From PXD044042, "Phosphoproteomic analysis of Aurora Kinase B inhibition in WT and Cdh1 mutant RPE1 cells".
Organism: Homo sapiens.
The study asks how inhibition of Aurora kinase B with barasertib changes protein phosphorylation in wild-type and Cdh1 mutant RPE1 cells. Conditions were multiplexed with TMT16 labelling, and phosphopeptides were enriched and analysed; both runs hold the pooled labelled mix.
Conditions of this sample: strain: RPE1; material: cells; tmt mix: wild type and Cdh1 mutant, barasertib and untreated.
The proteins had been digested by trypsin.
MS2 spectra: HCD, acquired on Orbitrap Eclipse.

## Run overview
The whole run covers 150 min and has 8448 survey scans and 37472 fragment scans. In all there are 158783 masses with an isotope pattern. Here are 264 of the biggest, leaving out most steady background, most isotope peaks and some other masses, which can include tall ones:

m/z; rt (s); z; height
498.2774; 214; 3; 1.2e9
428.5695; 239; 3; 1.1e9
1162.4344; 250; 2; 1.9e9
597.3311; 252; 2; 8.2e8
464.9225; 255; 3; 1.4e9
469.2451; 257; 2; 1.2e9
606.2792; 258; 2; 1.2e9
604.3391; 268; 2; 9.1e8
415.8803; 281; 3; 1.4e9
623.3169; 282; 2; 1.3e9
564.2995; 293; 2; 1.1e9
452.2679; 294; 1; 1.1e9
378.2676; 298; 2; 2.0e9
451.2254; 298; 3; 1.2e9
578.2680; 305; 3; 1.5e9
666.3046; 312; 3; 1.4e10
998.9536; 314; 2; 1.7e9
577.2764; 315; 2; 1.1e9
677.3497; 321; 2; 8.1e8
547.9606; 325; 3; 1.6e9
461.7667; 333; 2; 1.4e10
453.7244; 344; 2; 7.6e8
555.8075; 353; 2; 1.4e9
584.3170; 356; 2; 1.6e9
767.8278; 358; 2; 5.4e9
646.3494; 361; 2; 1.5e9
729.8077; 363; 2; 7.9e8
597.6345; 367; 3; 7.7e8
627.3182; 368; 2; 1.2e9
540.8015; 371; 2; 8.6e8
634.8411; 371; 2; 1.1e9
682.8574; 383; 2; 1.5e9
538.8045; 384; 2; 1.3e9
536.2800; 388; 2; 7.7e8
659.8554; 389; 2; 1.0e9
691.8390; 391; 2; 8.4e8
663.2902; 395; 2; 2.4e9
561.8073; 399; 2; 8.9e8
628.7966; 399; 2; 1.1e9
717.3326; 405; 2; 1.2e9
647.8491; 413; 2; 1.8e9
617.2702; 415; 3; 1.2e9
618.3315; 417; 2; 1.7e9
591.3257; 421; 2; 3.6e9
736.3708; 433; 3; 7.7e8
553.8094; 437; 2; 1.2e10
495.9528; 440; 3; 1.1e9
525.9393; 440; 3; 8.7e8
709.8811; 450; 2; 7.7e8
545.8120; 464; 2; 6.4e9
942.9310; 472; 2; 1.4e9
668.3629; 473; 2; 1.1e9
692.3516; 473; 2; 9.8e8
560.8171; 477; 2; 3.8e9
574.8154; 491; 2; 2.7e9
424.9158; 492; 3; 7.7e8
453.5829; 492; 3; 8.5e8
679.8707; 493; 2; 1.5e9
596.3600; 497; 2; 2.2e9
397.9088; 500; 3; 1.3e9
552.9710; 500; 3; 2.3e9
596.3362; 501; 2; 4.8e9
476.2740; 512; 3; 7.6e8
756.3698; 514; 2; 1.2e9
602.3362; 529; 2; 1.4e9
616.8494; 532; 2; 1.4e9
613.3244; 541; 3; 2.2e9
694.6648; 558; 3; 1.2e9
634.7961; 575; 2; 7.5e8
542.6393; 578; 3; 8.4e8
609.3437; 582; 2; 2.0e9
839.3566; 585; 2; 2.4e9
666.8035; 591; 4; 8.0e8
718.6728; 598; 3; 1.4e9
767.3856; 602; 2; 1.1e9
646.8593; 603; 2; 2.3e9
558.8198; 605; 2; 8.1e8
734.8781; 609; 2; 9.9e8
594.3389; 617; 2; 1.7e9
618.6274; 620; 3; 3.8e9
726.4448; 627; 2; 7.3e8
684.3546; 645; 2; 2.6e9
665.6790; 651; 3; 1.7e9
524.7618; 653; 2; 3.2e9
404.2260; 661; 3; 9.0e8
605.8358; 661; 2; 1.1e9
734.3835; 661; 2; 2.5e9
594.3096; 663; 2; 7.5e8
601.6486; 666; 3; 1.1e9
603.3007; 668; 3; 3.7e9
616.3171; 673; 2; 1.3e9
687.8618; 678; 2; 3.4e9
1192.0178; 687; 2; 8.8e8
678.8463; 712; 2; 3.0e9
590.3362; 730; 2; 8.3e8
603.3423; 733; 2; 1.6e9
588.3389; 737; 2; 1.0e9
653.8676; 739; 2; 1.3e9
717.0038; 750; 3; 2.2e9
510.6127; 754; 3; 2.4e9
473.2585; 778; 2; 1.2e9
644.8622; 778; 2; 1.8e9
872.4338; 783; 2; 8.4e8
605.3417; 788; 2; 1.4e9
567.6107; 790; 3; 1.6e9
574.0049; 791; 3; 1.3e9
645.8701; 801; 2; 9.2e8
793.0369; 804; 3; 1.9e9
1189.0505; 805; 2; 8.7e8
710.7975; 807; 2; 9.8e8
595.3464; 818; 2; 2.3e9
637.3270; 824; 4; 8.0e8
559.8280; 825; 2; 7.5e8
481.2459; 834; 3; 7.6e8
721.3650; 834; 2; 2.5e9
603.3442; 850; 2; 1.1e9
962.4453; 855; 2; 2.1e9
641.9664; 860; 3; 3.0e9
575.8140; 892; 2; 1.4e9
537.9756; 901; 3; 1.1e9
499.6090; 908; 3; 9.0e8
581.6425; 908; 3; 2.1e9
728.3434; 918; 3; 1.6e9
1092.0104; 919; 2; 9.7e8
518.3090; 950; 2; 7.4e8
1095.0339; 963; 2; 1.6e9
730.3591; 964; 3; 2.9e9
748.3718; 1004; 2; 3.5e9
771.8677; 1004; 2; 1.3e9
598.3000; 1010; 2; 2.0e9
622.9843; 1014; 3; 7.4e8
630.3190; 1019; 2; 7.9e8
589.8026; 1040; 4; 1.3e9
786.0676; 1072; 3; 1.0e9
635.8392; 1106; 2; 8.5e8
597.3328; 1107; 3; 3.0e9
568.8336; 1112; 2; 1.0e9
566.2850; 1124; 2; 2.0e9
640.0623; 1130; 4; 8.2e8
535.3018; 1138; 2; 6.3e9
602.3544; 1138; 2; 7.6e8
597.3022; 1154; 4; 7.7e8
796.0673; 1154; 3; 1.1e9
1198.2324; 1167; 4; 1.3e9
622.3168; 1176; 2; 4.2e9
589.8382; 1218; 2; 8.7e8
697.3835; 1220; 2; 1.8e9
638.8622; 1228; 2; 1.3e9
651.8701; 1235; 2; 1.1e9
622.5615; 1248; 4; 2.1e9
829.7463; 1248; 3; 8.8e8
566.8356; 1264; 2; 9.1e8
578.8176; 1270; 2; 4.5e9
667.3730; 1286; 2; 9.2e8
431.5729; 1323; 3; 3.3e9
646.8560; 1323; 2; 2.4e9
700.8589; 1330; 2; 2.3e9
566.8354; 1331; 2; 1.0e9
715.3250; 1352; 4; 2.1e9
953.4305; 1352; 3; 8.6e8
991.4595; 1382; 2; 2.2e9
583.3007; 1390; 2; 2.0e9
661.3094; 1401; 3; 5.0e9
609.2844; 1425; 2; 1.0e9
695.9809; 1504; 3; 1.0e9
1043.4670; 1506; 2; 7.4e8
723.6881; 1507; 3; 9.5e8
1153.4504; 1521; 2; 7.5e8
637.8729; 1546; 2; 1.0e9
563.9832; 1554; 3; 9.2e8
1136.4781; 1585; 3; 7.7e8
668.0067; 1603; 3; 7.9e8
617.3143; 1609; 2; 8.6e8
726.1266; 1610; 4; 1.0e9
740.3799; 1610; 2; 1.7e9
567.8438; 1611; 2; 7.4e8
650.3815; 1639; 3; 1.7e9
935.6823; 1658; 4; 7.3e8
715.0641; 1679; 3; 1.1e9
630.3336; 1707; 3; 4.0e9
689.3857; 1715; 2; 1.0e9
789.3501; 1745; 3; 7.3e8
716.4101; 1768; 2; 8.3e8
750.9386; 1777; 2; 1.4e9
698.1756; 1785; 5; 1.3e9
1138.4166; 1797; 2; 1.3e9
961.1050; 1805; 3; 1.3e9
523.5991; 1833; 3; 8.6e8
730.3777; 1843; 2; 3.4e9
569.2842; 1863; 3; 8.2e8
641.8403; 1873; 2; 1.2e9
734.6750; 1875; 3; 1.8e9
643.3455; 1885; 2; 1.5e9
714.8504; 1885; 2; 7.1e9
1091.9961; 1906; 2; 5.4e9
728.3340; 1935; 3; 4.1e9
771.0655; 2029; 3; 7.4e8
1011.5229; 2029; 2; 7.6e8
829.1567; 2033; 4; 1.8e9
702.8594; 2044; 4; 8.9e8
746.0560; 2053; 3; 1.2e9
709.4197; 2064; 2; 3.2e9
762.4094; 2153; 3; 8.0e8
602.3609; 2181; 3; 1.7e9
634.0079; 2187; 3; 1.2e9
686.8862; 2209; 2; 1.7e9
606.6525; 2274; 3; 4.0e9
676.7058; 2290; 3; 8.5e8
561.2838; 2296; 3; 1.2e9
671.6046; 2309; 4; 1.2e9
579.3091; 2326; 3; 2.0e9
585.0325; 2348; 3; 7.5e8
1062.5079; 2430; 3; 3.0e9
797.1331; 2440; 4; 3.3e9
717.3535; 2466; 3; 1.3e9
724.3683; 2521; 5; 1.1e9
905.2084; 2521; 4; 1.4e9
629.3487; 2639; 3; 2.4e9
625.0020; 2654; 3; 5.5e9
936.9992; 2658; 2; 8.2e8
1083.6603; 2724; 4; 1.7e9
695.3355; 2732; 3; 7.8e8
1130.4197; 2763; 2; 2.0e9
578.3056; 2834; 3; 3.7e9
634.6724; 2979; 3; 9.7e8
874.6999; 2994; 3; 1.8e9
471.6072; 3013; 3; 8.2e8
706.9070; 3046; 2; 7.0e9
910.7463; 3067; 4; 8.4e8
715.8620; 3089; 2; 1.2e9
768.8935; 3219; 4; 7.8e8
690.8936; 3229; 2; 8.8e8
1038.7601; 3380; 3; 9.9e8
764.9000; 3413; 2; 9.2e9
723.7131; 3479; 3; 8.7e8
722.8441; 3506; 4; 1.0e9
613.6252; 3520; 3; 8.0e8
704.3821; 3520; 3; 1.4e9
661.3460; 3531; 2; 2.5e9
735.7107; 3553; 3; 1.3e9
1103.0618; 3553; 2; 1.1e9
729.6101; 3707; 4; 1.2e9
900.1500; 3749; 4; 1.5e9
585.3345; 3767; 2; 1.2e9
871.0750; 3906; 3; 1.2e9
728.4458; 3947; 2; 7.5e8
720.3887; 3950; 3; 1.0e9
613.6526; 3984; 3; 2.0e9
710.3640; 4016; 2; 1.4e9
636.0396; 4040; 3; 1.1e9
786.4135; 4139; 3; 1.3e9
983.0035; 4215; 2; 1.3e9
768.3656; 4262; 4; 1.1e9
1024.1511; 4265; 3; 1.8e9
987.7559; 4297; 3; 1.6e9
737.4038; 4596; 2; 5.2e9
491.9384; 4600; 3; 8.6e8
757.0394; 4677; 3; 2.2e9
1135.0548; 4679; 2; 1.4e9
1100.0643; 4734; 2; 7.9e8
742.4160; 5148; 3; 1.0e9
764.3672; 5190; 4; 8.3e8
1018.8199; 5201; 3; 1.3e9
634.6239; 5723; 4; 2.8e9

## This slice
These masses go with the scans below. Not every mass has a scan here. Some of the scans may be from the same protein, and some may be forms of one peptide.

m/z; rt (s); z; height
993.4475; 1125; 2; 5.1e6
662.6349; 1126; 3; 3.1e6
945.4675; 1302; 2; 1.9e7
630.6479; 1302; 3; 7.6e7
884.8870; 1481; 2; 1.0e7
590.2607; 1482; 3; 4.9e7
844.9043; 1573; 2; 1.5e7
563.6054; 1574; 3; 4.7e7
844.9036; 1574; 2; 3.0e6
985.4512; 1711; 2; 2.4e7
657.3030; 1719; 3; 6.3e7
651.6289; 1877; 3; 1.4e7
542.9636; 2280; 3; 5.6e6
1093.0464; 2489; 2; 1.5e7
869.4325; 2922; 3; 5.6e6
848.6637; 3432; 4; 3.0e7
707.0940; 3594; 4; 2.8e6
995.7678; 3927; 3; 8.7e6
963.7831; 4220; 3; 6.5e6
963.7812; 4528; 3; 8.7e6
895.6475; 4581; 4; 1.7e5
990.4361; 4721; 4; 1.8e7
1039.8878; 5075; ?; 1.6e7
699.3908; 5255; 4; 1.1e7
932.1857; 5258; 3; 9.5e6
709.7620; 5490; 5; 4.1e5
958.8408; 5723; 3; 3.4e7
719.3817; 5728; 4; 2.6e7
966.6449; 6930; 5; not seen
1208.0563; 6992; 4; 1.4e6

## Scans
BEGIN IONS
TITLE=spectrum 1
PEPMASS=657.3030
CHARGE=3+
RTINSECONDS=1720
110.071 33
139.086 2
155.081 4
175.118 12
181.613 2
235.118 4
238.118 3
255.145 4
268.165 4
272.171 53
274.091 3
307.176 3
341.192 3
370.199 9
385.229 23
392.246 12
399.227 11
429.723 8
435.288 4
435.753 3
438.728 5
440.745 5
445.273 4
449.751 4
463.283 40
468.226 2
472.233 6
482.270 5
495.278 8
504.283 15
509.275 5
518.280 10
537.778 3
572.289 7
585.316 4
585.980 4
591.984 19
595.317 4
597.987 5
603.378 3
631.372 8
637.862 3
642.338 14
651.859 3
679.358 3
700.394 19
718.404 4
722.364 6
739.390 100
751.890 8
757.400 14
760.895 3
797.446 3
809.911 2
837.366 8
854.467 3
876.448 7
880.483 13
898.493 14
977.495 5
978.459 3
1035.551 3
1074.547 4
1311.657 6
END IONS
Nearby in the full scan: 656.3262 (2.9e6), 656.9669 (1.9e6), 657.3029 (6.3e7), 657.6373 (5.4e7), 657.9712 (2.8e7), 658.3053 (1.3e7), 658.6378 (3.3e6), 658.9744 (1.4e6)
Best hit: (+304.21)-SAPAS(+79.97)PTHPGLMS(+79.97)PR
Chance of being right: 99%
Peak identities: 110.071: imm. H, 155.081: internal-PG, 175.118: y1, 235.118: internal-HP, 255.145: y2-NH3, 268.165: internal-PGL, 272.171: y2, 341.192: y3-H3PO4, 370.199: y7-H3PO4^2, 392.246: b1, 435.288: a2, 438.728: y8-H3PO4^2, 445.273: b2-H2O, 463.283: b2, 472.233: y4-H3PO4, 518.280: b8-H3PO4^2, 537.778: y10-H3PO4^2, 585.316: y5-H3PO4, 595.317: b10-H3PO4^2, 603.378: a4, 631.372: b4, 642.338: y6-H3PO4, 651.859: b11-H3PO4^2, 700.394: b5-H3PO4, 739.390: y7-H3PO4, 797.446: b6-H3PO4, 837.366: y7, 876.448: y8-H3PO4, 898.493: b7-H3PO4, 977.495: y9-H3PO4, 978.459: b7-H2O, 1035.551: b8-H3PO4, 1074.547: y10-H3PO4

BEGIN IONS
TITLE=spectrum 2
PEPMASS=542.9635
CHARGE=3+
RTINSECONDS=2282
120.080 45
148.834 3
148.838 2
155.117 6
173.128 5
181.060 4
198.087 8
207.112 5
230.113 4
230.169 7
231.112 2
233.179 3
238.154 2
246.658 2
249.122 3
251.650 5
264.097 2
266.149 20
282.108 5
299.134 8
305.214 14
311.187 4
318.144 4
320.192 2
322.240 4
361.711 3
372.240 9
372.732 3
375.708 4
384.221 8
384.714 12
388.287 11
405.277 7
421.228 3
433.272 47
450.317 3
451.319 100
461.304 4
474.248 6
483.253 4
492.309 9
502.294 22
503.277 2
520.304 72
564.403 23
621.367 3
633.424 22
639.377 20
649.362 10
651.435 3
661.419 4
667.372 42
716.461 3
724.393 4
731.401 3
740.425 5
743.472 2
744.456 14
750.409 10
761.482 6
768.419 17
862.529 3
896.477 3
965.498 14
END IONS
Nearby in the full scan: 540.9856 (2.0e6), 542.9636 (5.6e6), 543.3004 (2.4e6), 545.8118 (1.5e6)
Best hit: (+304.21)-QSFTQS(+79.97)LK(+304.21)
Chance of being right: 99%
Peak identities: 120.080: imm. F, 230.113: internal-TQ, 231.112: internal-FT-H2O, 249.122: internal-FT, 305.214: cleaved tag, 405.277: a1, 421.228: y4-H2O^2, 433.272: b1, 451.319: y1, 492.309: a2, 502.294: b2-H2O, 503.277: b2-NH3, 520.304: b2, 564.403: y2, 633.424: y3-H3PO4, 639.377: a3, 649.362: b3-H2O, 667.372: b3, 731.401: y3, 740.425: a4, 750.409: b4-H2O, 761.482: y4-H3PO4, 768.419: b4, 862.529: y5-H3PO4, 896.477: b5, 965.498: b6-H3PO4

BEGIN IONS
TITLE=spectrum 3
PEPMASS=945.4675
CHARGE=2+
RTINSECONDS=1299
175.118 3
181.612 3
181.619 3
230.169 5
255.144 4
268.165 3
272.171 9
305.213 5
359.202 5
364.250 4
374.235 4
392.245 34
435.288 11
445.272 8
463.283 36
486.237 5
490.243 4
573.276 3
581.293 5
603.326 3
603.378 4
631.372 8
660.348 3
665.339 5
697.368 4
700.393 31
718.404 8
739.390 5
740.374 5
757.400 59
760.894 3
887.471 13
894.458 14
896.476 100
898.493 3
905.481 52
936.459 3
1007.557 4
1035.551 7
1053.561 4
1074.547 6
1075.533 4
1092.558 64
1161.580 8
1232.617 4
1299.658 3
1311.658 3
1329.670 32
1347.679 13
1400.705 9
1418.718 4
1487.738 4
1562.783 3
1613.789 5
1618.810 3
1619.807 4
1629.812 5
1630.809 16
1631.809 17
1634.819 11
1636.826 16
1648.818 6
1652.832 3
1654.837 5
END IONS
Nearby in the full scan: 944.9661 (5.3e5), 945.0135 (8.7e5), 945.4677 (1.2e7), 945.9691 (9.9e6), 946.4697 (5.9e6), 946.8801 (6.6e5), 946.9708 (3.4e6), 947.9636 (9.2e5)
Relative to scan 1, this peptide measures about 79.97 Da lighter. Shared peaks include that scan's b1, b2, b4, y1 and y2. Moved by the same mass: scan 1's y7 to 757.400.
Best hit: (+304.21)-SAPAS(+79.97)PTHPGLMSPR
Chance of being right: 98%
Peak identities: 175.118: y1, 255.144: y2-NH3, 268.165: internal-PGL, 272.171: y2, 305.213: cleaved tag, 359.202: y3, 364.250: a1, 392.245: b1, 435.288: a2, 445.272: b2-H2O, 463.283: b2, 486.237: internal-PGLMS, 490.243: y4, 581.293: y11-H3PO4^2, 603.326: y5, 603.378: a4, 631.372: b4, 660.348: y6, 665.339: y13-H3PO4^2, 700.393: b5-H3PO4, 739.390: y7-H2O, 740.374: y7-NH3, 757.400: y7, 760.894: b13-H3PO4^2, 894.458: y8, 896.476: parent-H3PO4^2, 898.493: b7-H3PO4, 936.459: parent-H2O^2, 1035.551: b8-H3PO4, 1074.547: y10-H2O, 1075.533: y10-NH3, 1092.558: y10, 1161.580: y11-H3PO4, 1232.617: y12-H3PO4, 1329.670: y13-H3PO4

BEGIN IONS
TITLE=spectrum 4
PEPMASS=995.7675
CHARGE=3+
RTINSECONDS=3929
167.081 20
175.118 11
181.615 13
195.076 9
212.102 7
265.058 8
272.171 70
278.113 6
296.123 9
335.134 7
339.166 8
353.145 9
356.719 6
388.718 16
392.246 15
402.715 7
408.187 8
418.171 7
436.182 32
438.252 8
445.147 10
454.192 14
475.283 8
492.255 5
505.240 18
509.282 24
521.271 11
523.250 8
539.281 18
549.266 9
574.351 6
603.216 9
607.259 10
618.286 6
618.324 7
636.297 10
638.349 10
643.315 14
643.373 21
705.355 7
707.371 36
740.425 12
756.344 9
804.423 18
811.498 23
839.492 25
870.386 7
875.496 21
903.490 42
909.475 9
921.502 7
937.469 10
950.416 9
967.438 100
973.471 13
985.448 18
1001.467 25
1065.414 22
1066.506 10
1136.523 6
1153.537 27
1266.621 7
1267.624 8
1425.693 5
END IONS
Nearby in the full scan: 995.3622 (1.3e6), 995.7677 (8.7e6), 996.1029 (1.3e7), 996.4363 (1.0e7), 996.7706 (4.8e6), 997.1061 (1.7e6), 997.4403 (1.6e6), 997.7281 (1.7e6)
Best hit: (+304.21)-SM(+15.99)VS(+79.97)PVPS(+79.97)PTGTISVPNSC(+57.02)PAS(+79.97)PR
Chance of being right: 75%
Alternatives: (+304.21)-SM(+15.99)VS(+79.97)PVPSPTGT(+79.97)ISVPNSC(+57.02)PAS(+79.97)PR, 10%; (+304.21)-SM(+15.99)VS(+79.97)PVPSPT(+79.97)GTISVPNSC(+57.02)PAS(+79.97)PR, 10%
The fragments leave the site open.
Peak identities (first sequence): 175.118: y1, 212.102: internal-PN, 265.058: internal-S(+79.97)P, 272.171: y2, 392.246: b1, 475.283: b2-CH4SO, 509.282: y5-H3PO4, 521.271: b2-H2O, 539.281: b2, 574.351: b3-CH4SO, 607.259: y5, 638.349: b3, 707.371: b4-H3PO4, 756.344: y7-H3PO4, 804.423: b5-H3PO4, 870.386: y8-H3PO4, 903.490: b6-H3PO4, 937.469: b6-CH4SO, 967.438: y9-H3PO4, 973.471: a6, 1001.467: b6, 1065.414: y9, 1066.506: y10-H3PO4, 1153.537: y11-H3PO4, 1266.621: y12-H3PO4, 1267.624: y12-H3PO4 isotope

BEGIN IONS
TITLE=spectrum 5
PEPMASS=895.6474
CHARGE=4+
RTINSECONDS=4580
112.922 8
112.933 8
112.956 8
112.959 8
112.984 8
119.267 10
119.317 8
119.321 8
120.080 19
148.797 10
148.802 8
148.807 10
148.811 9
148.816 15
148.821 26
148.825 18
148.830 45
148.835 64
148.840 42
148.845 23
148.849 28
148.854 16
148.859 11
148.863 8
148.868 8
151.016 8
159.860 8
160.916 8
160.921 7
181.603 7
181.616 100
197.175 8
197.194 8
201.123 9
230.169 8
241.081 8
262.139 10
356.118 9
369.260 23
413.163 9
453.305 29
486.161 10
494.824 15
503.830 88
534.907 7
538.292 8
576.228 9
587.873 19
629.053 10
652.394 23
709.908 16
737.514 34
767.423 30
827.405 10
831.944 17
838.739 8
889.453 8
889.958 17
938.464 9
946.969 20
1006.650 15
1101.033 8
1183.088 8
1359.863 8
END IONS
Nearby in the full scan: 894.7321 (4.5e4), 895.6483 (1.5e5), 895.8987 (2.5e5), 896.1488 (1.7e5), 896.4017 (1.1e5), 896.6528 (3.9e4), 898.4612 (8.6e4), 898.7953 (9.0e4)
Best hit: not identified

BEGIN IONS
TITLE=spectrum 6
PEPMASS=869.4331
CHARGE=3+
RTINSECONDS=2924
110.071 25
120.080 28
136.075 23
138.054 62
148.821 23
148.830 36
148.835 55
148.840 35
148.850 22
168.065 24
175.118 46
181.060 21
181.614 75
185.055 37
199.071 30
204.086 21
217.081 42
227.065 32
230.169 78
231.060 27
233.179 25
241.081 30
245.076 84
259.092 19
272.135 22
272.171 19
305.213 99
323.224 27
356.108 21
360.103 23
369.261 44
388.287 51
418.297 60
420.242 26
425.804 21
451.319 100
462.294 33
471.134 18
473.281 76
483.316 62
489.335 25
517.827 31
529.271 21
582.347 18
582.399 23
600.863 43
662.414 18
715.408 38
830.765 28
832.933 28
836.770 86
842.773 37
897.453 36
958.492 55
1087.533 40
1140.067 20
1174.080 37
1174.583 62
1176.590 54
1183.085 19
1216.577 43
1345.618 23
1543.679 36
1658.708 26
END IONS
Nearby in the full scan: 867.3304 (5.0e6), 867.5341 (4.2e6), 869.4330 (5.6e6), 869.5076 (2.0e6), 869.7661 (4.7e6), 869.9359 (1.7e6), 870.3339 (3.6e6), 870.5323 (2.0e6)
Best hit: (+304.21)-K(+304.21)IDS(+79.97)EEEENELEAINR
Chance of being right: 99%
Peak identities: 175.118: y1, 272.135: y2-NH3, 305.213: cleaved tag, 369.261: b1^2, 425.804: b2^2, 473.281: y4, 483.316: b3^2, 517.827: b4-H3PO4^2, 582.347: b5-H3PO4^2, 715.408: y6, 832.933: b9-H3PO4^2, 836.770: parent-H3PO4^3, 897.453: b10-H3PO4^2, 958.492: y8, 1087.533: y9, 1216.577: y10, 1345.618: y11, 1543.679: y13-H3PO4, 1658.708: y14-H3PO4

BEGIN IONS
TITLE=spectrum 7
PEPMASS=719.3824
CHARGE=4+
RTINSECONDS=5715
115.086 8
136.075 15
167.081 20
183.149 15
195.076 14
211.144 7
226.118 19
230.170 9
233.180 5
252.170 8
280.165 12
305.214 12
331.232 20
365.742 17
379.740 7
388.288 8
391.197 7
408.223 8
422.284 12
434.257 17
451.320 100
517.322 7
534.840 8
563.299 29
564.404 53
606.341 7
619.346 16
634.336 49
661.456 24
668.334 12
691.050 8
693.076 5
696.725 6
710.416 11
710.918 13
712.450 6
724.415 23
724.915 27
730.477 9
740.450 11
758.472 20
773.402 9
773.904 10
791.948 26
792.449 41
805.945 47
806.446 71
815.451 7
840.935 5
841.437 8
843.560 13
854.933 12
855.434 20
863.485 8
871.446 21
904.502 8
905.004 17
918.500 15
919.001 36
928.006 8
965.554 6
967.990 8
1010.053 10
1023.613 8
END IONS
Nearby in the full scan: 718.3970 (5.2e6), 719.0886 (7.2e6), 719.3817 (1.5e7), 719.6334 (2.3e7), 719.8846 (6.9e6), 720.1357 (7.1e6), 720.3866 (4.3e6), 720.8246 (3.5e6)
Best hit: (+304.21)-EEAPAS(+79.97)PLRPLYPQIS(+79.97)PLK(+304.21)
Chance of being right: 99%
Peak identities: 136.075: imm. Y, 183.149: internal-PL-CO, 211.144: internal-PL, 226.118: internal-PQ, 305.214: cleaved tag, 331.232: y3^2, 365.742: y4-H3PO4^2, 422.284: y5-H3PO4^2, 434.257: b1, 451.320: y1, 534.840: y7-H3PO4^2, 563.299: b2, 564.404: y2, 606.341: a3, 619.346: b9-H3PO4^2, 634.336: b3, 661.456: y3, 668.334: b9^2, 724.415: b11-H3PO4^2, 724.915: b11-H3PO4^2 isotope, 730.477: y4-H3PO4, 773.402: b11^2, 773.904: b11^2 isotope, 805.945: b12-H3PO4^2, 806.446: b12-H3PO4^2 isotope, 843.560: y5-H3PO4, 854.933: b12^2, 855.434: b12^2 isotope, 871.446: b6-H3PO4, 918.500: b14-H3PO4^2

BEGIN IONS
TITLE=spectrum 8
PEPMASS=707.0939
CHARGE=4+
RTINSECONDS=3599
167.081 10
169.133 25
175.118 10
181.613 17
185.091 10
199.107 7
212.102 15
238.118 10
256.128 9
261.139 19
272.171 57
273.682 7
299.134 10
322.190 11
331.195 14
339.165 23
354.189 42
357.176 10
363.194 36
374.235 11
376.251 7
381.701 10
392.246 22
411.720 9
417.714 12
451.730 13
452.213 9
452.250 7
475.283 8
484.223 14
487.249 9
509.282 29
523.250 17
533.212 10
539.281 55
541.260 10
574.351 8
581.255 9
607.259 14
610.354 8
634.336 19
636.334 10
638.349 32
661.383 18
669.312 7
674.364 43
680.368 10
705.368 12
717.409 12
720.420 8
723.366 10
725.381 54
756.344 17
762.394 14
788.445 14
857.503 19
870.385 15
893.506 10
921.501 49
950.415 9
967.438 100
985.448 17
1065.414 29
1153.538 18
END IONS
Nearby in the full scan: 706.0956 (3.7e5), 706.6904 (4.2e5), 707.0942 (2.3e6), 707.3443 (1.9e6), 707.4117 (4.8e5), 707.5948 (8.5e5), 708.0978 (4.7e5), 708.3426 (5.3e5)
Best hit: (+304.21)-SM(+15.99)VSPVPSPTGTISVPNSC(+57.02)PAS(+79.97)PR
Chance of being right: 99%
Peak identities: 167.081: internal-SP-H2O, 175.118: y1, 185.091: internal-SP, 199.107: internal-PT, 212.102: internal-PN, 238.118: internal-PTG-H2O, 256.128: internal-PTG, 272.171: y2, 299.134: internal-PNS, 357.176: internal-PTGT, 392.246: b1, 475.283: b2-CH4SO, 484.223: y9-H3PO4^2, 509.282: y5-H3PO4, 533.212: y9^2, 539.281: b2, 541.260: internal-PSPTGT, 574.351: b3-CH4SO, 607.259: y5, 610.354: a3, 638.349: b3, 661.383: b4-CH4SO, 669.312: y6-H3PO4, 725.381: b4, 756.344: y7-H3PO4, 857.503: b6-CH4SO, 870.385: y8-H3PO4, 893.506: a6, 921.501: b6, 967.438: y9-H3PO4, 1065.414: y9, 1153.538: y11-H3PO4

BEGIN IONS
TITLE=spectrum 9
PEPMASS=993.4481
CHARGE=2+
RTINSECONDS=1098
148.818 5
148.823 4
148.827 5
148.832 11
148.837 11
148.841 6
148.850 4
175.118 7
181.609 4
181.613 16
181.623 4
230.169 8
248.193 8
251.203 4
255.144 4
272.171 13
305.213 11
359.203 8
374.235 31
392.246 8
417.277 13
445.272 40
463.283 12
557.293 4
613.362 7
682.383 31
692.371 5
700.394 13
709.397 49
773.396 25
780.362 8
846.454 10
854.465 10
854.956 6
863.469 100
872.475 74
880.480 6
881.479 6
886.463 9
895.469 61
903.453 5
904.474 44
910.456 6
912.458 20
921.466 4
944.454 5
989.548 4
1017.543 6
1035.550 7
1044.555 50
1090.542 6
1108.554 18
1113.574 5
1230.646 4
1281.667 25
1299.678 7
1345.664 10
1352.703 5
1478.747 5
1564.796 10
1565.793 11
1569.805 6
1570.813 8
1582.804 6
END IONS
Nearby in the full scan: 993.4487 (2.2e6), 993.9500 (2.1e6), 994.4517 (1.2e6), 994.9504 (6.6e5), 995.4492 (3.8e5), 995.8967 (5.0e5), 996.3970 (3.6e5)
Against scan 3, this peptide measures about 95.96 Da heavier. Shared peaks include that scan's y1, y2 and y3.
Best hit: (+304.21)-S(+79.97)APAS(+79.97)PTHPGLM(+15.99)SPR
Chance of being right: 85%
Alternatives: (+304.21)-S(+79.97)APASPT(+79.97)HPGLM(+15.99)SPR, 10%
The fragments leave the site open.
Peak identities (first sequence): 175.118: y1, 255.144: y2-NH3, 272.171: y2, 305.213: cleaved tag, 359.203: y3, 445.272: b2-H3PO4, 613.362: b4-H3PO4, 709.397: y7-CH4SO, 773.396: y7, 780.362: b5-H3PO4, 846.454: y8-CH4SO, 910.456: y8, 944.454: parent-H3PO4^2, 1044.555: y10-CH4SO, 1090.542: y10-H2O, 1108.554: y10, 1345.664: y13-H3PO4

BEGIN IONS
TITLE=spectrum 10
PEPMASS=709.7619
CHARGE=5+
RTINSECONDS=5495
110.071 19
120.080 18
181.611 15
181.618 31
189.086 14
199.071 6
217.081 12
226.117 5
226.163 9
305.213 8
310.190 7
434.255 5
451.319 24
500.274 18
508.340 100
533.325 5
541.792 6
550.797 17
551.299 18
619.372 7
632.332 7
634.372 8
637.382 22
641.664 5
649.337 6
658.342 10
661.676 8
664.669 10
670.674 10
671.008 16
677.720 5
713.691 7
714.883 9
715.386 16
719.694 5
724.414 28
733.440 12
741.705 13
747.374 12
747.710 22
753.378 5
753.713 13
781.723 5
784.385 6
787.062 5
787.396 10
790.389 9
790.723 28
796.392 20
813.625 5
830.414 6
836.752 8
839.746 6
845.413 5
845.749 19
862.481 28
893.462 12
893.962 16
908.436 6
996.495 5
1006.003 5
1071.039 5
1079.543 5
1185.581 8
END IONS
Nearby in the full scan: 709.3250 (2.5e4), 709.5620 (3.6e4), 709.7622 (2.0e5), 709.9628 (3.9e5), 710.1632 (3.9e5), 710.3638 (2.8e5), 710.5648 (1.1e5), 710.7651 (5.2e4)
Best hit: (+304.21)-EVTVEHTTNILEDHSFTEFMGVSEGK(+304.21)
Chance of being right: 99%
Peak identities: 110.071: imm. H, 120.080: imm. F, 189.086: internal-SE-CO, 199.071: internal-SE-H2O, 217.081: internal-SE, 226.163: y1^2, 305.213: cleaved tag, 310.190: y3-H2O^2, 434.255: b1, 451.319: y1, 500.274: b6^2, 508.340: y2, 533.325: b2, 541.792: b7-H2O^2, 550.797: b7^2, 551.299: b7^2 isotope, 619.372: y3-H2O, 634.372: b3, 637.382: y3, 641.664: b14^3, 649.337: b9-H2O^2, 658.342: b9^2, 670.674: b15^3, 671.008: b15^3 isotope, 714.883: b10^2, 719.694: b16^3, 724.414: y4, 733.440: b4, 753.378: b17^3, 753.713: b17^3 isotope, 796.392: b18^3, 845.413: b19^3, 862.481: b5, 893.462: b13^2, 893.962: b13^2 isotope, 996.495: b15-H2O^2, 1185.581: b18-NH3^2

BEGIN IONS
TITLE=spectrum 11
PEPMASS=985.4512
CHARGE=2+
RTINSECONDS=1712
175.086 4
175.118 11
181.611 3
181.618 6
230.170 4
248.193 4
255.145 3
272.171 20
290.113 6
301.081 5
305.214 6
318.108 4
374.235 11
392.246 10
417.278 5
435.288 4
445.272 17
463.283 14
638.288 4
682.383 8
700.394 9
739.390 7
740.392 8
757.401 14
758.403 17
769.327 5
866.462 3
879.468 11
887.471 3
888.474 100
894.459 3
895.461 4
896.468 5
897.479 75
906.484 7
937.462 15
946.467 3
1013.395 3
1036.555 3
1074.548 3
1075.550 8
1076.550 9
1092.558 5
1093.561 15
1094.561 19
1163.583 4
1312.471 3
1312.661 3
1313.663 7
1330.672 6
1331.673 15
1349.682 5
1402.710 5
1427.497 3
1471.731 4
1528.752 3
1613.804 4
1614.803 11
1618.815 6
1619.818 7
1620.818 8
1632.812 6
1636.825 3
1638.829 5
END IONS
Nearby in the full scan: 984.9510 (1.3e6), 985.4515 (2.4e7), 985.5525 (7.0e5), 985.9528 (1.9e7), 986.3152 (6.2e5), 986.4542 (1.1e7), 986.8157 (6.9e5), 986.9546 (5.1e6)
Same neutral mass as scan 1, in a different charge state and at about the same time. A modification may sit on another residue here, which would move the fragments between the two sites. Recurring here: scan 1's b1, b2, y1 and y2.
Best hit: (+304.21)-SAPAS(+79.97)PT(+79.97)HPGLMSPR
Chance of being right: 95%
Peak identities: 175.118: y1, 255.145: y2-NH3, 272.171: y2, 305.214: cleaved tag, 392.246: b1, 435.288: a2, 445.272: b2-H2O, 463.283: b2, 700.394: b5-H3PO4, 739.390: y7-H2O, 757.401: y7, 894.459: y8, 1074.548: y10-H3PO4

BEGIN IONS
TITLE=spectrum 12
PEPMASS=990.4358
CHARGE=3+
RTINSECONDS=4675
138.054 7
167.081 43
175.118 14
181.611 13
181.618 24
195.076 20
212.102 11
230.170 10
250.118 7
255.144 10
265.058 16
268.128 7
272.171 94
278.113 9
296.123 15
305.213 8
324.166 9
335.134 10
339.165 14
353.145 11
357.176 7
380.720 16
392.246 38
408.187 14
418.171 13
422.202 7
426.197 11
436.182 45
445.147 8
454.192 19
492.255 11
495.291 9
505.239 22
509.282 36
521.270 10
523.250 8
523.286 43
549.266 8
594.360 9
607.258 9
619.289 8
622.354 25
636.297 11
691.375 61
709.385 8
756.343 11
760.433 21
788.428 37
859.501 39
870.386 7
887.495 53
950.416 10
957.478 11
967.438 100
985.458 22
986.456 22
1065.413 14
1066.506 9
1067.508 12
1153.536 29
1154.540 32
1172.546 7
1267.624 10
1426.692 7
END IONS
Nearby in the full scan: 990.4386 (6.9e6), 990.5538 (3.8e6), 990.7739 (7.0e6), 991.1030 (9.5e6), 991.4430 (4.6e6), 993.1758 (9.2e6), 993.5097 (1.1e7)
Compared with scan 8, the neutral mass is about 143.94 Da heavier. Recurring here: scan 8's b1, y1, y2, y5 and y9.
Best hit: (+304.21)-SMVS(+79.97)PVPS(+79.97)PTGTISVPNSC(+57.02)PAS(+79.97)PR
Chance of being right: 75%
Alternatives: (+304.21)-SMVS(+79.97)PVPSPTGT(+79.97)ISVPNSC(+57.02)PAS(+79.97)PR, 10%; (+304.21)-SMVS(+79.97)PVPSPT(+79.97)GTISVPNSC(+57.02)PAS(+79.97)PR, 5%
The fragments leave the site open.
Peak identities (first sequence): 175.118: y1, 212.102: internal-PN, 255.144: y2-NH3, 265.058: internal-S(+79.97)P, 272.171: y2, 305.213: cleaved tag, 357.176: internal-PTGT, 392.246: b1, 495.291: a2, 509.282: y5-H3PO4, 523.286: b2, 594.360: a3, 607.258: y5, 622.354: b3, 691.375: b4-H3PO4, 756.343: y7-H3PO4, 788.428: b5-H3PO4, 870.386: y8-H3PO4, 887.495: b6-H3PO4, 967.438: y9-H3PO4, 1065.413: y9, 1066.506: y10-H3PO4, 1153.536: y11-H3PO4, 1154.540: y11-H3PO4 isotope

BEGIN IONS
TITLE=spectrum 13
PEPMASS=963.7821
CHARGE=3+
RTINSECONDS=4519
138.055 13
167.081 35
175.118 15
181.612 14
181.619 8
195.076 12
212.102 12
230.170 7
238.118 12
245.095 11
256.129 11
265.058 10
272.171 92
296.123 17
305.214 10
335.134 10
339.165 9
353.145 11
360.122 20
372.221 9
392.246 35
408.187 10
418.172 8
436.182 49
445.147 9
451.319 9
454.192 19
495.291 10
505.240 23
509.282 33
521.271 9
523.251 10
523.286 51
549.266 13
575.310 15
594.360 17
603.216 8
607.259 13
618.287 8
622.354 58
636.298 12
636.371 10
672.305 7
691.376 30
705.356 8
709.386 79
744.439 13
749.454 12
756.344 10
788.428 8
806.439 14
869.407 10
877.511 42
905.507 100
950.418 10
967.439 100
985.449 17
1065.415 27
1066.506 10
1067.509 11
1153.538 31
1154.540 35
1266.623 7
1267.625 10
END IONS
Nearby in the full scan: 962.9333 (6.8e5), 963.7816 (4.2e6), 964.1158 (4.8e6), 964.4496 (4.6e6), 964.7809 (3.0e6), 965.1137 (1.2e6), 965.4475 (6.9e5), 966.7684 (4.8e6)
Best hit: (+304.21)-SMVSPVPS(+79.97)PTGTISVPNSC(+57.02)PAS(+79.97)PR
Chance of being right: 35%
Alternatives: (+304.21)-SMVSPVPSPTGT(+79.97)ISVPNSC(+57.02)PAS(+79.97)PR, 30%; (+304.21)-SMVSPVPSPT(+79.97)GTISVPNSC(+57.02)PAS(+79.97)PR, 30%
The fragments leave the site open.
Peak identities (first sequence): 175.118: y1, 212.102: internal-PN, 238.118: internal-PTG-H2O, 256.129: internal-PTG, 265.058: internal-PS(+79.97), 272.171: y2, 305.214: cleaved tag, 392.246: b1, 495.291: a2, 509.282: y5-H3PO4, 523.286: b2, 594.360: a3, 607.259: y5, 622.354: b3, 691.376: b4-H2O, 709.386: b4, 756.344: y7-H3PO4, 788.428: b5-H2O, 806.439: b5, 877.511: a6, 905.507: b6, 967.439: y9-H3PO4, 1065.415: y9, 1066.506: y10-H3PO4, 1067.509: y10-H3PO4 isotope, 1153.538: y11-H3PO4, 1154.540: y11-H3PO4 isotope

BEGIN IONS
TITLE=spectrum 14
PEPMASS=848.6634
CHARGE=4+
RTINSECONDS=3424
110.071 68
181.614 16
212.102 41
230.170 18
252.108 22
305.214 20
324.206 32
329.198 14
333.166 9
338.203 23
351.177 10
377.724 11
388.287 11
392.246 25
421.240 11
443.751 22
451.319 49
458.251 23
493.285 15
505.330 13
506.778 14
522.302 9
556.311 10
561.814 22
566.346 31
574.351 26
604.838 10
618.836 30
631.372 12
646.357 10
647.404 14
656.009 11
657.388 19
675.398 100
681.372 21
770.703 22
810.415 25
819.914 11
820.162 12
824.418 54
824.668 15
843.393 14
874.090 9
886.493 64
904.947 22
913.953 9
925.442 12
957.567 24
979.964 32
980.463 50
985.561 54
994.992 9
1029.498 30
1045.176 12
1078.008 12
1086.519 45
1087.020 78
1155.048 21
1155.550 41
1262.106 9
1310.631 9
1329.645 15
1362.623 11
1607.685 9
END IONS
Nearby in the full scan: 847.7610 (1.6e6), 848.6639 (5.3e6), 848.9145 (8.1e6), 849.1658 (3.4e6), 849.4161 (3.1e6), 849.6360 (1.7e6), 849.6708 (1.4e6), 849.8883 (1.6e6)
Best hit: (+304.21)-SLS(+79.97)TPNVHNVSSSRPDLSGFDEDDK(+304.21)
Chance of being right: 75%
Alternatives: (+304.21)-SLST(+79.97)PNVHNVSSSRPDLSGFDEDDK(+304.21), 20%
The fragments leave the site open.
Peak identities (first sequence): 110.071: imm. H, 212.102: internal-PN, 252.108: internal-HN, 305.214: cleaved tag, 351.177: internal-NVH, 392.246: b1, 451.319: y1, 505.330: b2, 561.814: b8-H3PO4^2, 566.346: y2, 574.351: b3-H3PO4, 618.836: b9-H3PO4^2, 675.398: b4-H3PO4, 681.372: y3, 810.415: y4, 886.493: b6-H3PO4, 925.442: y5, 979.964: y15^2, 980.463: y15^2 isotope, 985.561: b7-H3PO4, 1029.498: y16^2, 1078.008: y17-NH3^2, 1086.519: y17^2, 1087.020: y17^2 isotope, 1155.048: y18^2, 1155.550: y18^2 isotope, 1329.645: y9

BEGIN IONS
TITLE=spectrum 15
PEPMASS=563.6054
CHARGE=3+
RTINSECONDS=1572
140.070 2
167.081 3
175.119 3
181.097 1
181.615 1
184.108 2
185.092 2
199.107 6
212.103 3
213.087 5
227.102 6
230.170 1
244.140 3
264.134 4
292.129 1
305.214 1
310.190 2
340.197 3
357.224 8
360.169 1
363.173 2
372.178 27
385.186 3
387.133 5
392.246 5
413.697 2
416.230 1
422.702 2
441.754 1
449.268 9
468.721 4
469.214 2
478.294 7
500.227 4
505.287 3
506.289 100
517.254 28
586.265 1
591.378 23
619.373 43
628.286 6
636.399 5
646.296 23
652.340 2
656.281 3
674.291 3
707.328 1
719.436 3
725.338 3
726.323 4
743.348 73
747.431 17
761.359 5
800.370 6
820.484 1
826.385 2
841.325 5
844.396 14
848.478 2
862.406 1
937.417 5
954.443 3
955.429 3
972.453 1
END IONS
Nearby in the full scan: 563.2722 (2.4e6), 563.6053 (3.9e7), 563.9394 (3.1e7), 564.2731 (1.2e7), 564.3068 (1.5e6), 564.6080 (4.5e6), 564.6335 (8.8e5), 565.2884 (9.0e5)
Best hit: (+304.21)-SGGLQTPEC(+57.02)LS(+79.97)R
Chance of being right: 99%
Peak identities: 175.119: y1, 181.097: internal-TP-H2O, 199.107: internal-TP, 227.102: internal-PE, 244.140: y2-H3PO4, 305.214: cleaved tag, 357.224: y3-H3PO4, 372.178: y6-H3PO4^2, 387.133: internal-PEC(+57.02), 392.246: b1, 422.702: y7-H3PO4^2, 449.268: b2, 478.294: a3, 506.289: b3, 517.254: y4-H3PO4, 591.378: a4, 619.373: b4, 646.296: y5-H3PO4, 719.436: a5, 743.348: y6-H3PO4, 747.431: b5, 820.484: a6, 841.325: y6, 844.396: y7-H3PO4, 848.478: b6, 972.453: y8-H3PO4

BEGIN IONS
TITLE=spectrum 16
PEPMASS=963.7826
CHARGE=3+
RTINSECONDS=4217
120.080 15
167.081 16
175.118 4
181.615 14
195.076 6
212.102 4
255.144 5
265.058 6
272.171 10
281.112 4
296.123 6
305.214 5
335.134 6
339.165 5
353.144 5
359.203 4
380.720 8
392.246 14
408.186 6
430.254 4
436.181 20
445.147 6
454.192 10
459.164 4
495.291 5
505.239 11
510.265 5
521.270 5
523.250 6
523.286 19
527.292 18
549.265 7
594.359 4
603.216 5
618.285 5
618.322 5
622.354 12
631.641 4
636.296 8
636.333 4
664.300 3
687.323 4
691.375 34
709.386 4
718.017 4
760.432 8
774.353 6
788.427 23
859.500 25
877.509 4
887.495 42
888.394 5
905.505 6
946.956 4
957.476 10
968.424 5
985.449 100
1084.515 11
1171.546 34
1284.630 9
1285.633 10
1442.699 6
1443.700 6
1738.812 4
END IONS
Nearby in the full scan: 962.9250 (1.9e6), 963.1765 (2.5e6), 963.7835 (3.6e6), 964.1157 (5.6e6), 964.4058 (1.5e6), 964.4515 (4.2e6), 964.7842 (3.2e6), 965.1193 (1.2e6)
Best hit: (+304.21)-SMVSPVPS(+79.97)PT(+79.97)GTISVPNSC(+57.02)PASPR
Chance of being right: 45%
Alternatives: (+304.21)-SMVS(+79.97)PVPS(+79.97)PTGTISVPNSC(+57.02)PASPR, 45%
The fragments leave the site open.
Peak identities (first sequence): 175.118: y1, 212.102: internal-PN, 255.144: y2-NH3, 265.058: internal-PS(+79.97), 272.171: y2, 305.214: cleaved tag, 359.203: y3, 392.246: b1, 459.164: internal-PNSC(+57.02), 495.291: a2, 510.265: y5-NH3, 523.286: b2, 527.292: y5, 594.359: a3, 622.354: b3, 687.323: y6, 691.375: b4-H2O, 709.386: b4, 774.353: y7, 788.427: b5-H2O, 877.509: a6, 887.495: b6-H2O, 888.394: y8, 905.505: b6, 968.424: y9-NH3, 985.449: y9, 1084.515: y10, 1171.546: y11, 1284.630: y12, 1285.633: y12 isotope, 1442.699: y14, 1443.700: y14 isotope

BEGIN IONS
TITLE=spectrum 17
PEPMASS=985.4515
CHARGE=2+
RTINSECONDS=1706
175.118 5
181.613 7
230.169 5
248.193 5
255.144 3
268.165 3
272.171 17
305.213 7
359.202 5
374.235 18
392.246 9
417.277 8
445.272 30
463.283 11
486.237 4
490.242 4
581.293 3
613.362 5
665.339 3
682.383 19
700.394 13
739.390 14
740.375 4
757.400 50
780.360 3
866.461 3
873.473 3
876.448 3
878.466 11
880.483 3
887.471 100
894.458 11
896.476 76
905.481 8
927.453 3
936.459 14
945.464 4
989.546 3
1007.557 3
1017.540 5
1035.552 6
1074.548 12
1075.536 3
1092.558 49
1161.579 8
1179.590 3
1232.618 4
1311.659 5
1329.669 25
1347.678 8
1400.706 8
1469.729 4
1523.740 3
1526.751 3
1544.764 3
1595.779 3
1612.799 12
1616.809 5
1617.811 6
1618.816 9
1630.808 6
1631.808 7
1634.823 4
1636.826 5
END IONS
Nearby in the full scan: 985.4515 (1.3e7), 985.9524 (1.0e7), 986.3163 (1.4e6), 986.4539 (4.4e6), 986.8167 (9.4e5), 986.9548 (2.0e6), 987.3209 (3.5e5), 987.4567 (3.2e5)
Same precursor as scan 11 and at about the same time. A modification may sit on another residue here, which would move the fragments between the two sites. Recurring here: scan 11's y1, y2, y7 and y8.
Best hit: (+304.21)-S(+79.97)APAS(+79.97)PTHPGLMSPR
Chance of being right: 95%
Peak identities: 175.118: y1, 255.144: y2-NH3, 268.165: internal-PGL, 272.171: y2, 305.213: cleaved tag, 359.202: y3, 445.272: b2-H3PO4, 486.237: internal-PGLMS, 490.242: y4, 581.293: y11-H3PO4^2, 613.362: b4-H3PO4, 665.339: y13-H3PO4^2, 739.390: y7-H2O, 740.375: y7-NH3, 757.400: y7, 780.360: b5-H3PO4, 876.448: y8-H2O, 894.458: y8, 936.459: parent-H3PO4^2, 1074.548: y10-H2O, 1075.536: y10-NH3, 1092.558: y10, 1161.579: y11-H3PO4, 1232.618: y12-H3PO4, 1329.669: y13-H3PO4, 1400.706: y14-H3PO4

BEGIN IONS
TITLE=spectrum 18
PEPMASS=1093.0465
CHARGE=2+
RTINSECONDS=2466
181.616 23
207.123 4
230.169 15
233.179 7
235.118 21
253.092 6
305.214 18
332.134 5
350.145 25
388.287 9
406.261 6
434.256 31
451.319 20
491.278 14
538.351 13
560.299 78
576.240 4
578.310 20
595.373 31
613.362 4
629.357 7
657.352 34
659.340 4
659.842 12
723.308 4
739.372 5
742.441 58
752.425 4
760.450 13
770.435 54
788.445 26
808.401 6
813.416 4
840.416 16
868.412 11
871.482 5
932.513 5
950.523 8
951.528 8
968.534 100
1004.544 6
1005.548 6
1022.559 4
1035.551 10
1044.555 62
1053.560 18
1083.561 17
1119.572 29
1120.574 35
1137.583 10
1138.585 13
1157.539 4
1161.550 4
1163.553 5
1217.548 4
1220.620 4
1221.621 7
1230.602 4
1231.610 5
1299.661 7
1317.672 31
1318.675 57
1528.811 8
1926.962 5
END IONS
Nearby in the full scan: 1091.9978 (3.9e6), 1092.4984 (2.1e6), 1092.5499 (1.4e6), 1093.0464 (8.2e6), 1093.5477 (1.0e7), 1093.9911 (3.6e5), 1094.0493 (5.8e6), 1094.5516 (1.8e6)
Best hit: (+304.21)-EGS(+79.97)PIPHDPEFGSK(+304.21)
Chance of being right: 99%
Peak identities: 207.123: internal-PH-CO, 235.118: internal-PH, 253.092: internal-HD, 305.214: cleaved tag, 350.145: internal-PHD, 406.261: a1, 434.256: b1, 451.319: y1, 491.278: b2, 538.351: y2, 560.299: b3-H3PO4, 576.240: internal-PHDPE, 595.373: y3, 657.352: b4-H3PO4, 659.340: y9^2, 723.308: internal-PHDPEF, 742.441: y4, 770.435: b5-H3PO4, 840.416: a5, 868.412: b5, 871.482: y5, 950.523: y6-H2O, 951.528: y6-H2O isotope, 968.534: y6, 1004.544: b7-H3PO4, 1005.548: b7-H3PO4 isotope, 1083.561: y7, 1119.572: b8-H3PO4, 1120.574: b8-H3PO4 isotope, 1217.548: b8, 1220.620: y8, 1299.661: y9-H2O, 1317.672: y9

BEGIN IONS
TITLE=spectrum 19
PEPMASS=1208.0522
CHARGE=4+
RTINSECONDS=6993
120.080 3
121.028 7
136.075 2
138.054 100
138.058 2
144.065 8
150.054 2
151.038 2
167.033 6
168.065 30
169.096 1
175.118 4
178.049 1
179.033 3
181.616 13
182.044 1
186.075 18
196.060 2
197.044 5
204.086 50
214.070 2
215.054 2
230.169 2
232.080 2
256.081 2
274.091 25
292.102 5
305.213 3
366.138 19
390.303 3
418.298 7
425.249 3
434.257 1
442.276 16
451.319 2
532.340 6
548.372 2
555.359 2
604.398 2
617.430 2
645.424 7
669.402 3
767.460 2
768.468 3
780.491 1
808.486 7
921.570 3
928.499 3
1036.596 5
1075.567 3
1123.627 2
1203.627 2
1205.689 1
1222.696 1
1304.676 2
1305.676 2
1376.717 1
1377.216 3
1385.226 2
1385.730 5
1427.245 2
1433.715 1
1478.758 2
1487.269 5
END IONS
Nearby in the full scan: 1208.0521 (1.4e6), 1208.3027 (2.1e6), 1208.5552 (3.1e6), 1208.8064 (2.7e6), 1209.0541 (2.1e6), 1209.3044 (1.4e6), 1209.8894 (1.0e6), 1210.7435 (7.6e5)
Best hit: none found

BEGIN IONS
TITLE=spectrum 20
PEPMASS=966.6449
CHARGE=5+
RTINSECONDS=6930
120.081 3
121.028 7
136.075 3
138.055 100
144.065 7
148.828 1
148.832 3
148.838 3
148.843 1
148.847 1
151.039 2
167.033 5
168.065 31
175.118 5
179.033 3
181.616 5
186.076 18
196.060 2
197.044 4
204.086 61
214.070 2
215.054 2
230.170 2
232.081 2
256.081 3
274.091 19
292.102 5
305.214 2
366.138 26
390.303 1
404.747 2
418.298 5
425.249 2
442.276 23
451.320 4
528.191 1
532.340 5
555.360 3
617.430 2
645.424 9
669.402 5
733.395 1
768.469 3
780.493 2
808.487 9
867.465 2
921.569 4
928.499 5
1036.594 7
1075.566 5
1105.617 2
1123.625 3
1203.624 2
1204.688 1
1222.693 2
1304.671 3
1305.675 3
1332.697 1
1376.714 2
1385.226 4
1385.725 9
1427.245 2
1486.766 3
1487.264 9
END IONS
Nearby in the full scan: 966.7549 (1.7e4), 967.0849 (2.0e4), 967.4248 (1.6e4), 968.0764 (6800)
Best hit: (+304.21)-LNLYLDSVNETQFC(+57.02)VNIPAVR with an N-glycan of about 2060 Da, composition not settled
Chance of being right: 90%
Peak identities: 120.081: imm. F, 136.075: imm. Y, 138.055: HexNAc fragment oxonium, 144.065: HexNAc fragment oxonium, 168.065: HexNAc-2H2O oxonium, 175.118: y1, 186.076: HexNAc-H2O oxonium, 204.086: HexNAc oxonium, 274.091: NeuAc-H2O oxonium, 292.102: NeuAc oxonium, 305.214: cleaved tag, 366.138: HexHexNAc oxonium, 390.303: a1, 418.298: b1, 425.249: y4-NH3, 442.276: y4, 528.191: Hex2HexNAc oxonium, 532.340: b2, 555.360: y5, 617.430: a3, 645.424: b3, 669.402: y6, 768.469: y7, 780.493: a4, 808.487: b4, 921.569: b5, 928.499: y8, 1036.594: b6, 1075.566: y9, 1105.617: b7-H2O, 1123.625: b7, 1203.624: y10, 1204.688: b8-H2O, 1222.693: b8, 1304.671: y11, 1305.675: y11 isotope, 1385.226: Y0^2, 1385.725: Y0^2 isotope, 1486.766: Y1^2, 1487.264: Y1^2 isotope

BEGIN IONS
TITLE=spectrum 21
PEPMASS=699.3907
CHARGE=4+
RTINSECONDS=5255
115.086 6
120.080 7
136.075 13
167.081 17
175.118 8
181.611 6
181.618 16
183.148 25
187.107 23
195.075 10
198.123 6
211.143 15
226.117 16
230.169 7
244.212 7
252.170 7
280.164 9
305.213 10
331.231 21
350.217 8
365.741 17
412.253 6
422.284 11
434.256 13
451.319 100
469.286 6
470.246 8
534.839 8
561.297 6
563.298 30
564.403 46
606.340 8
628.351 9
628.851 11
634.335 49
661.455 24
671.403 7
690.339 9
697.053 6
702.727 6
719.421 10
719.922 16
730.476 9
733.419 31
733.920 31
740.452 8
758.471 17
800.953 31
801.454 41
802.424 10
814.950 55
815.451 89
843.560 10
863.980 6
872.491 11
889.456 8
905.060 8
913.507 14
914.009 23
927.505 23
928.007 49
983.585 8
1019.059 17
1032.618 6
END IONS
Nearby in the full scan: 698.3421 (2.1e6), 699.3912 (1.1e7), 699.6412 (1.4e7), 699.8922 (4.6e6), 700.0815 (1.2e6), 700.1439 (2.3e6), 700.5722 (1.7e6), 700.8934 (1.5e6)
Compared with scan 7, the neutral mass is about 79.97 Da lighter. Recurring here: that scan's b1, b2, b3, y1, y2, y3 and y3^2. Moved by the same mass, divided by the ion's charge: that scan's b9^2 to 628.351, b11^2 to 733.419, b12^2 to 814.950.
Best hit: (+304.21)-EEAPASPLRPLYPQIS(+79.97)PLK(+304.21)
Chance of being right: 99%
Peak identities: 136.075: imm. Y, 183.148: internal-PL-CO, 198.123: internal-PQ-CO, 211.143: internal-PL, 226.117: internal-PQ, 305.213: cleaved tag, 331.231: y3^2, 365.741: y4-H3PO4^2, 422.284: y5-H3PO4^2, 434.256: b1, 451.319: y1, 534.839: y7-H3PO4^2, 563.298: b2, 564.403: y2, 606.340: a3, 628.351: b9^2, 628.851: b9^2 isotope, 634.335: b3, 661.455: y3, 730.476: y4-H3PO4, 733.419: b11^2, 733.920: b11^2 isotope, 802.424: b5, 814.950: b12^2, 815.451: b12^2 isotope, 843.560: y5-H3PO4, 889.456: b6, 927.505: b14^2, 928.007: b14^2 isotope, 983.585: y15-H3PO4^2

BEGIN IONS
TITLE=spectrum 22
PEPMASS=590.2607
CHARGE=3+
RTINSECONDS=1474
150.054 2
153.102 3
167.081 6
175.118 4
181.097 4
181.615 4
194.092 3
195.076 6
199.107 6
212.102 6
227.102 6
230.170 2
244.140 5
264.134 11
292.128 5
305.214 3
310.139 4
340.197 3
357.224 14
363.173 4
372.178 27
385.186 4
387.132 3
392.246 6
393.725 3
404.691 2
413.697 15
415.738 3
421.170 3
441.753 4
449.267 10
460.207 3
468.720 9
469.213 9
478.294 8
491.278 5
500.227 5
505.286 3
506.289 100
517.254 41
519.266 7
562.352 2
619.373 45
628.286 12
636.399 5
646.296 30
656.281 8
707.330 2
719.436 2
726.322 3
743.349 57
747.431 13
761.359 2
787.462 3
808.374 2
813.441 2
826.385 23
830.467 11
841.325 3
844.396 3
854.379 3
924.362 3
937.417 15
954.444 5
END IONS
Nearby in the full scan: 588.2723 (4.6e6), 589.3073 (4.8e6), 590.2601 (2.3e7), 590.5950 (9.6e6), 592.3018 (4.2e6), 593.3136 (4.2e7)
Relative to scan 15, the neutral mass is about 79.97 Da heavier. The peaks in common include that scan's b1, b2, b3, b4, b5, y1 and y6.
Best hit: (+304.21)-SGGLQT(+79.97)PEC(+57.02)LS(+79.97)R
Chance of being right: 99%
Peak identities: 175.118: y1, 199.107: internal-PE-CO, 227.102: internal-PE, 244.140: y2-H3PO4, 305.214: cleaved tag, 357.224: y3-H3PO4, 372.178: y6-H3PO4^2, 387.132: internal-PEC(+57.02), 392.246: b1, 421.170: y6^2, 449.267: b2, 478.294: a3, 506.289: b3, 517.254: y4-H3PO4, 619.373: b4, 646.296: y5-H3PO4, 719.436: a5, 743.349: y6-H3PO4, 747.431: b5, 830.467: b6-H3PO4, 841.325: y6, 924.362: y7-H3PO4

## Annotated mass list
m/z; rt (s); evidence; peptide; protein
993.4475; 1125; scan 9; (+304.21)-S(+79.97)APAS(+79.97)PTHPGLM(+15.99)SPR (site uncertain); FOXK1
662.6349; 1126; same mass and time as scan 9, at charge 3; (+304.21)-S(+79.97)APAS(+79.97)PTHPGLM(+15.99)SPR (site uncertain); FOXK1
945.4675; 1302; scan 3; (+304.21)-SAPAS(+79.97)PTHPGLMSPR; FOXK1
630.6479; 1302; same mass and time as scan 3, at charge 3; (+304.21)-SAPAS(+79.97)PTHPGLMSPR; FOXK1
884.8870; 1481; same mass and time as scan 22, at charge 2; (+304.21)-SGGLQT(+79.97)PEC(+57.02)LS(+79.97)R; FOXK1
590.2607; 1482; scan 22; (+304.21)-SGGLQT(+79.97)PEC(+57.02)LS(+79.97)R; FOXK1
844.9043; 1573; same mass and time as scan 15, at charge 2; (+304.21)-SGGLQTPEC(+57.02)LS(+79.97)R; FOXK1
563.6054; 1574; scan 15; (+304.21)-SGGLQTPEC(+57.02)LS(+79.97)R; FOXK1
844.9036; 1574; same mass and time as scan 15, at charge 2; (+304.21)-SGGLQTPEC(+57.02)LS(+79.97)R; FOXK1
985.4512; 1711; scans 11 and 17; (+304.21)-S(+79.97)APAS(+79.97)PTHPGLMSPR; FOXK1
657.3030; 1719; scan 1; (+304.21)-SAPAS(+79.97)PTHPGLMS(+79.97)PR; FOXK1
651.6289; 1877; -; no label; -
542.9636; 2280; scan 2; (+304.21)-QSFTQS(+79.97)LK(+304.21); KIF13A
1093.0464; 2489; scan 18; (+304.21)-EGS(+79.97)PIPHDPEFGSK(+304.21); FOXK1
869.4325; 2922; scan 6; (+304.21)-K(+304.21)IDS(+79.97)EEEENELEAINR; KIF13A
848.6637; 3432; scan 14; (+304.21)-SLS(+79.97)TPNVHNVSSSRPDLSGFDEDDK(+304.21) (site uncertain); KIF13A
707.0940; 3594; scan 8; (+304.21)-SM(+15.99)VSPVPSPTGTISVPNSC(+57.02)PAS(+79.97)PR; FOXK1
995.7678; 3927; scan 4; (+304.21)-SM(+15.99)VS(+79.97)PVPS(+79.97)PTGTISVPNSC(+57.02)PAS(+79.97)PR (site uncertain); FOXK1
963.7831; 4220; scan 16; (+304.21)-SMVSPVPS(+79.97)PT(+79.97)GTISVPNSC(+57.02)PASPR (site uncertain); FOXK1
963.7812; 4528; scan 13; (+304.21)-SMVSPVPS(+79.97)PTGTISVPNSC(+57.02)PAS(+79.97)PR (site uncertain); FOXK1
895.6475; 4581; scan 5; no label; -
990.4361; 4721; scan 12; (+304.21)-SMVS(+79.97)PVPS(+79.97)PTGTISVPNSC(+57.02)PAS(+79.97)PR (site uncertain); FOXK1
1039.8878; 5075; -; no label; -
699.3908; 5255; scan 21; (+304.21)-EEAPASPLRPLYPQIS(+79.97)PLK(+304.21); FOXK1
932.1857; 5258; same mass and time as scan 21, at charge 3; (+304.21)-EEAPASPLRPLYPQIS(+79.97)PLK(+304.21); FOXK1
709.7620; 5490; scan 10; (+304.21)-EVTVEHTTNILEDHSFTEFMGVSEGK(+304.21); KIF13A
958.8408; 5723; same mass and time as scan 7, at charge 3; (+304.21)-EEAPAS(+79.97)PLRPLYPQIS(+79.97)PLK(+304.21); FOXK1
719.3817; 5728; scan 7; (+304.21)-EEAPAS(+79.97)PLRPLYPQIS(+79.97)PLK(+304.21); FOXK1
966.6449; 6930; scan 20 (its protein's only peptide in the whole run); (+304.21)-LNLYLDSVNETQFC(+57.02)VNIPAVR with an N-glycan of about 2060 Da, composition not settled; CD109 (rests on one peptide)
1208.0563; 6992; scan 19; no label; -

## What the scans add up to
- Scans 1, 3, 4, 7, 8, 9, 11, 12, 13, 15, 16, 17, 18, 21 and 22: 5 peptides of Forkhead box protein K1 (FOXK1, P85037). These scans cover residues 208-226, 236-259 and 416-456 of its 733 residues.
- Scans 2, 6, 10 and 14: 4 peptides of Kinesin-like protein KIF13A (KIF13A, Q9H1H9). These scans cover residues 1282-1289, 1382-1406, 1526-1541 and 1720-1745 of its 1805 residues.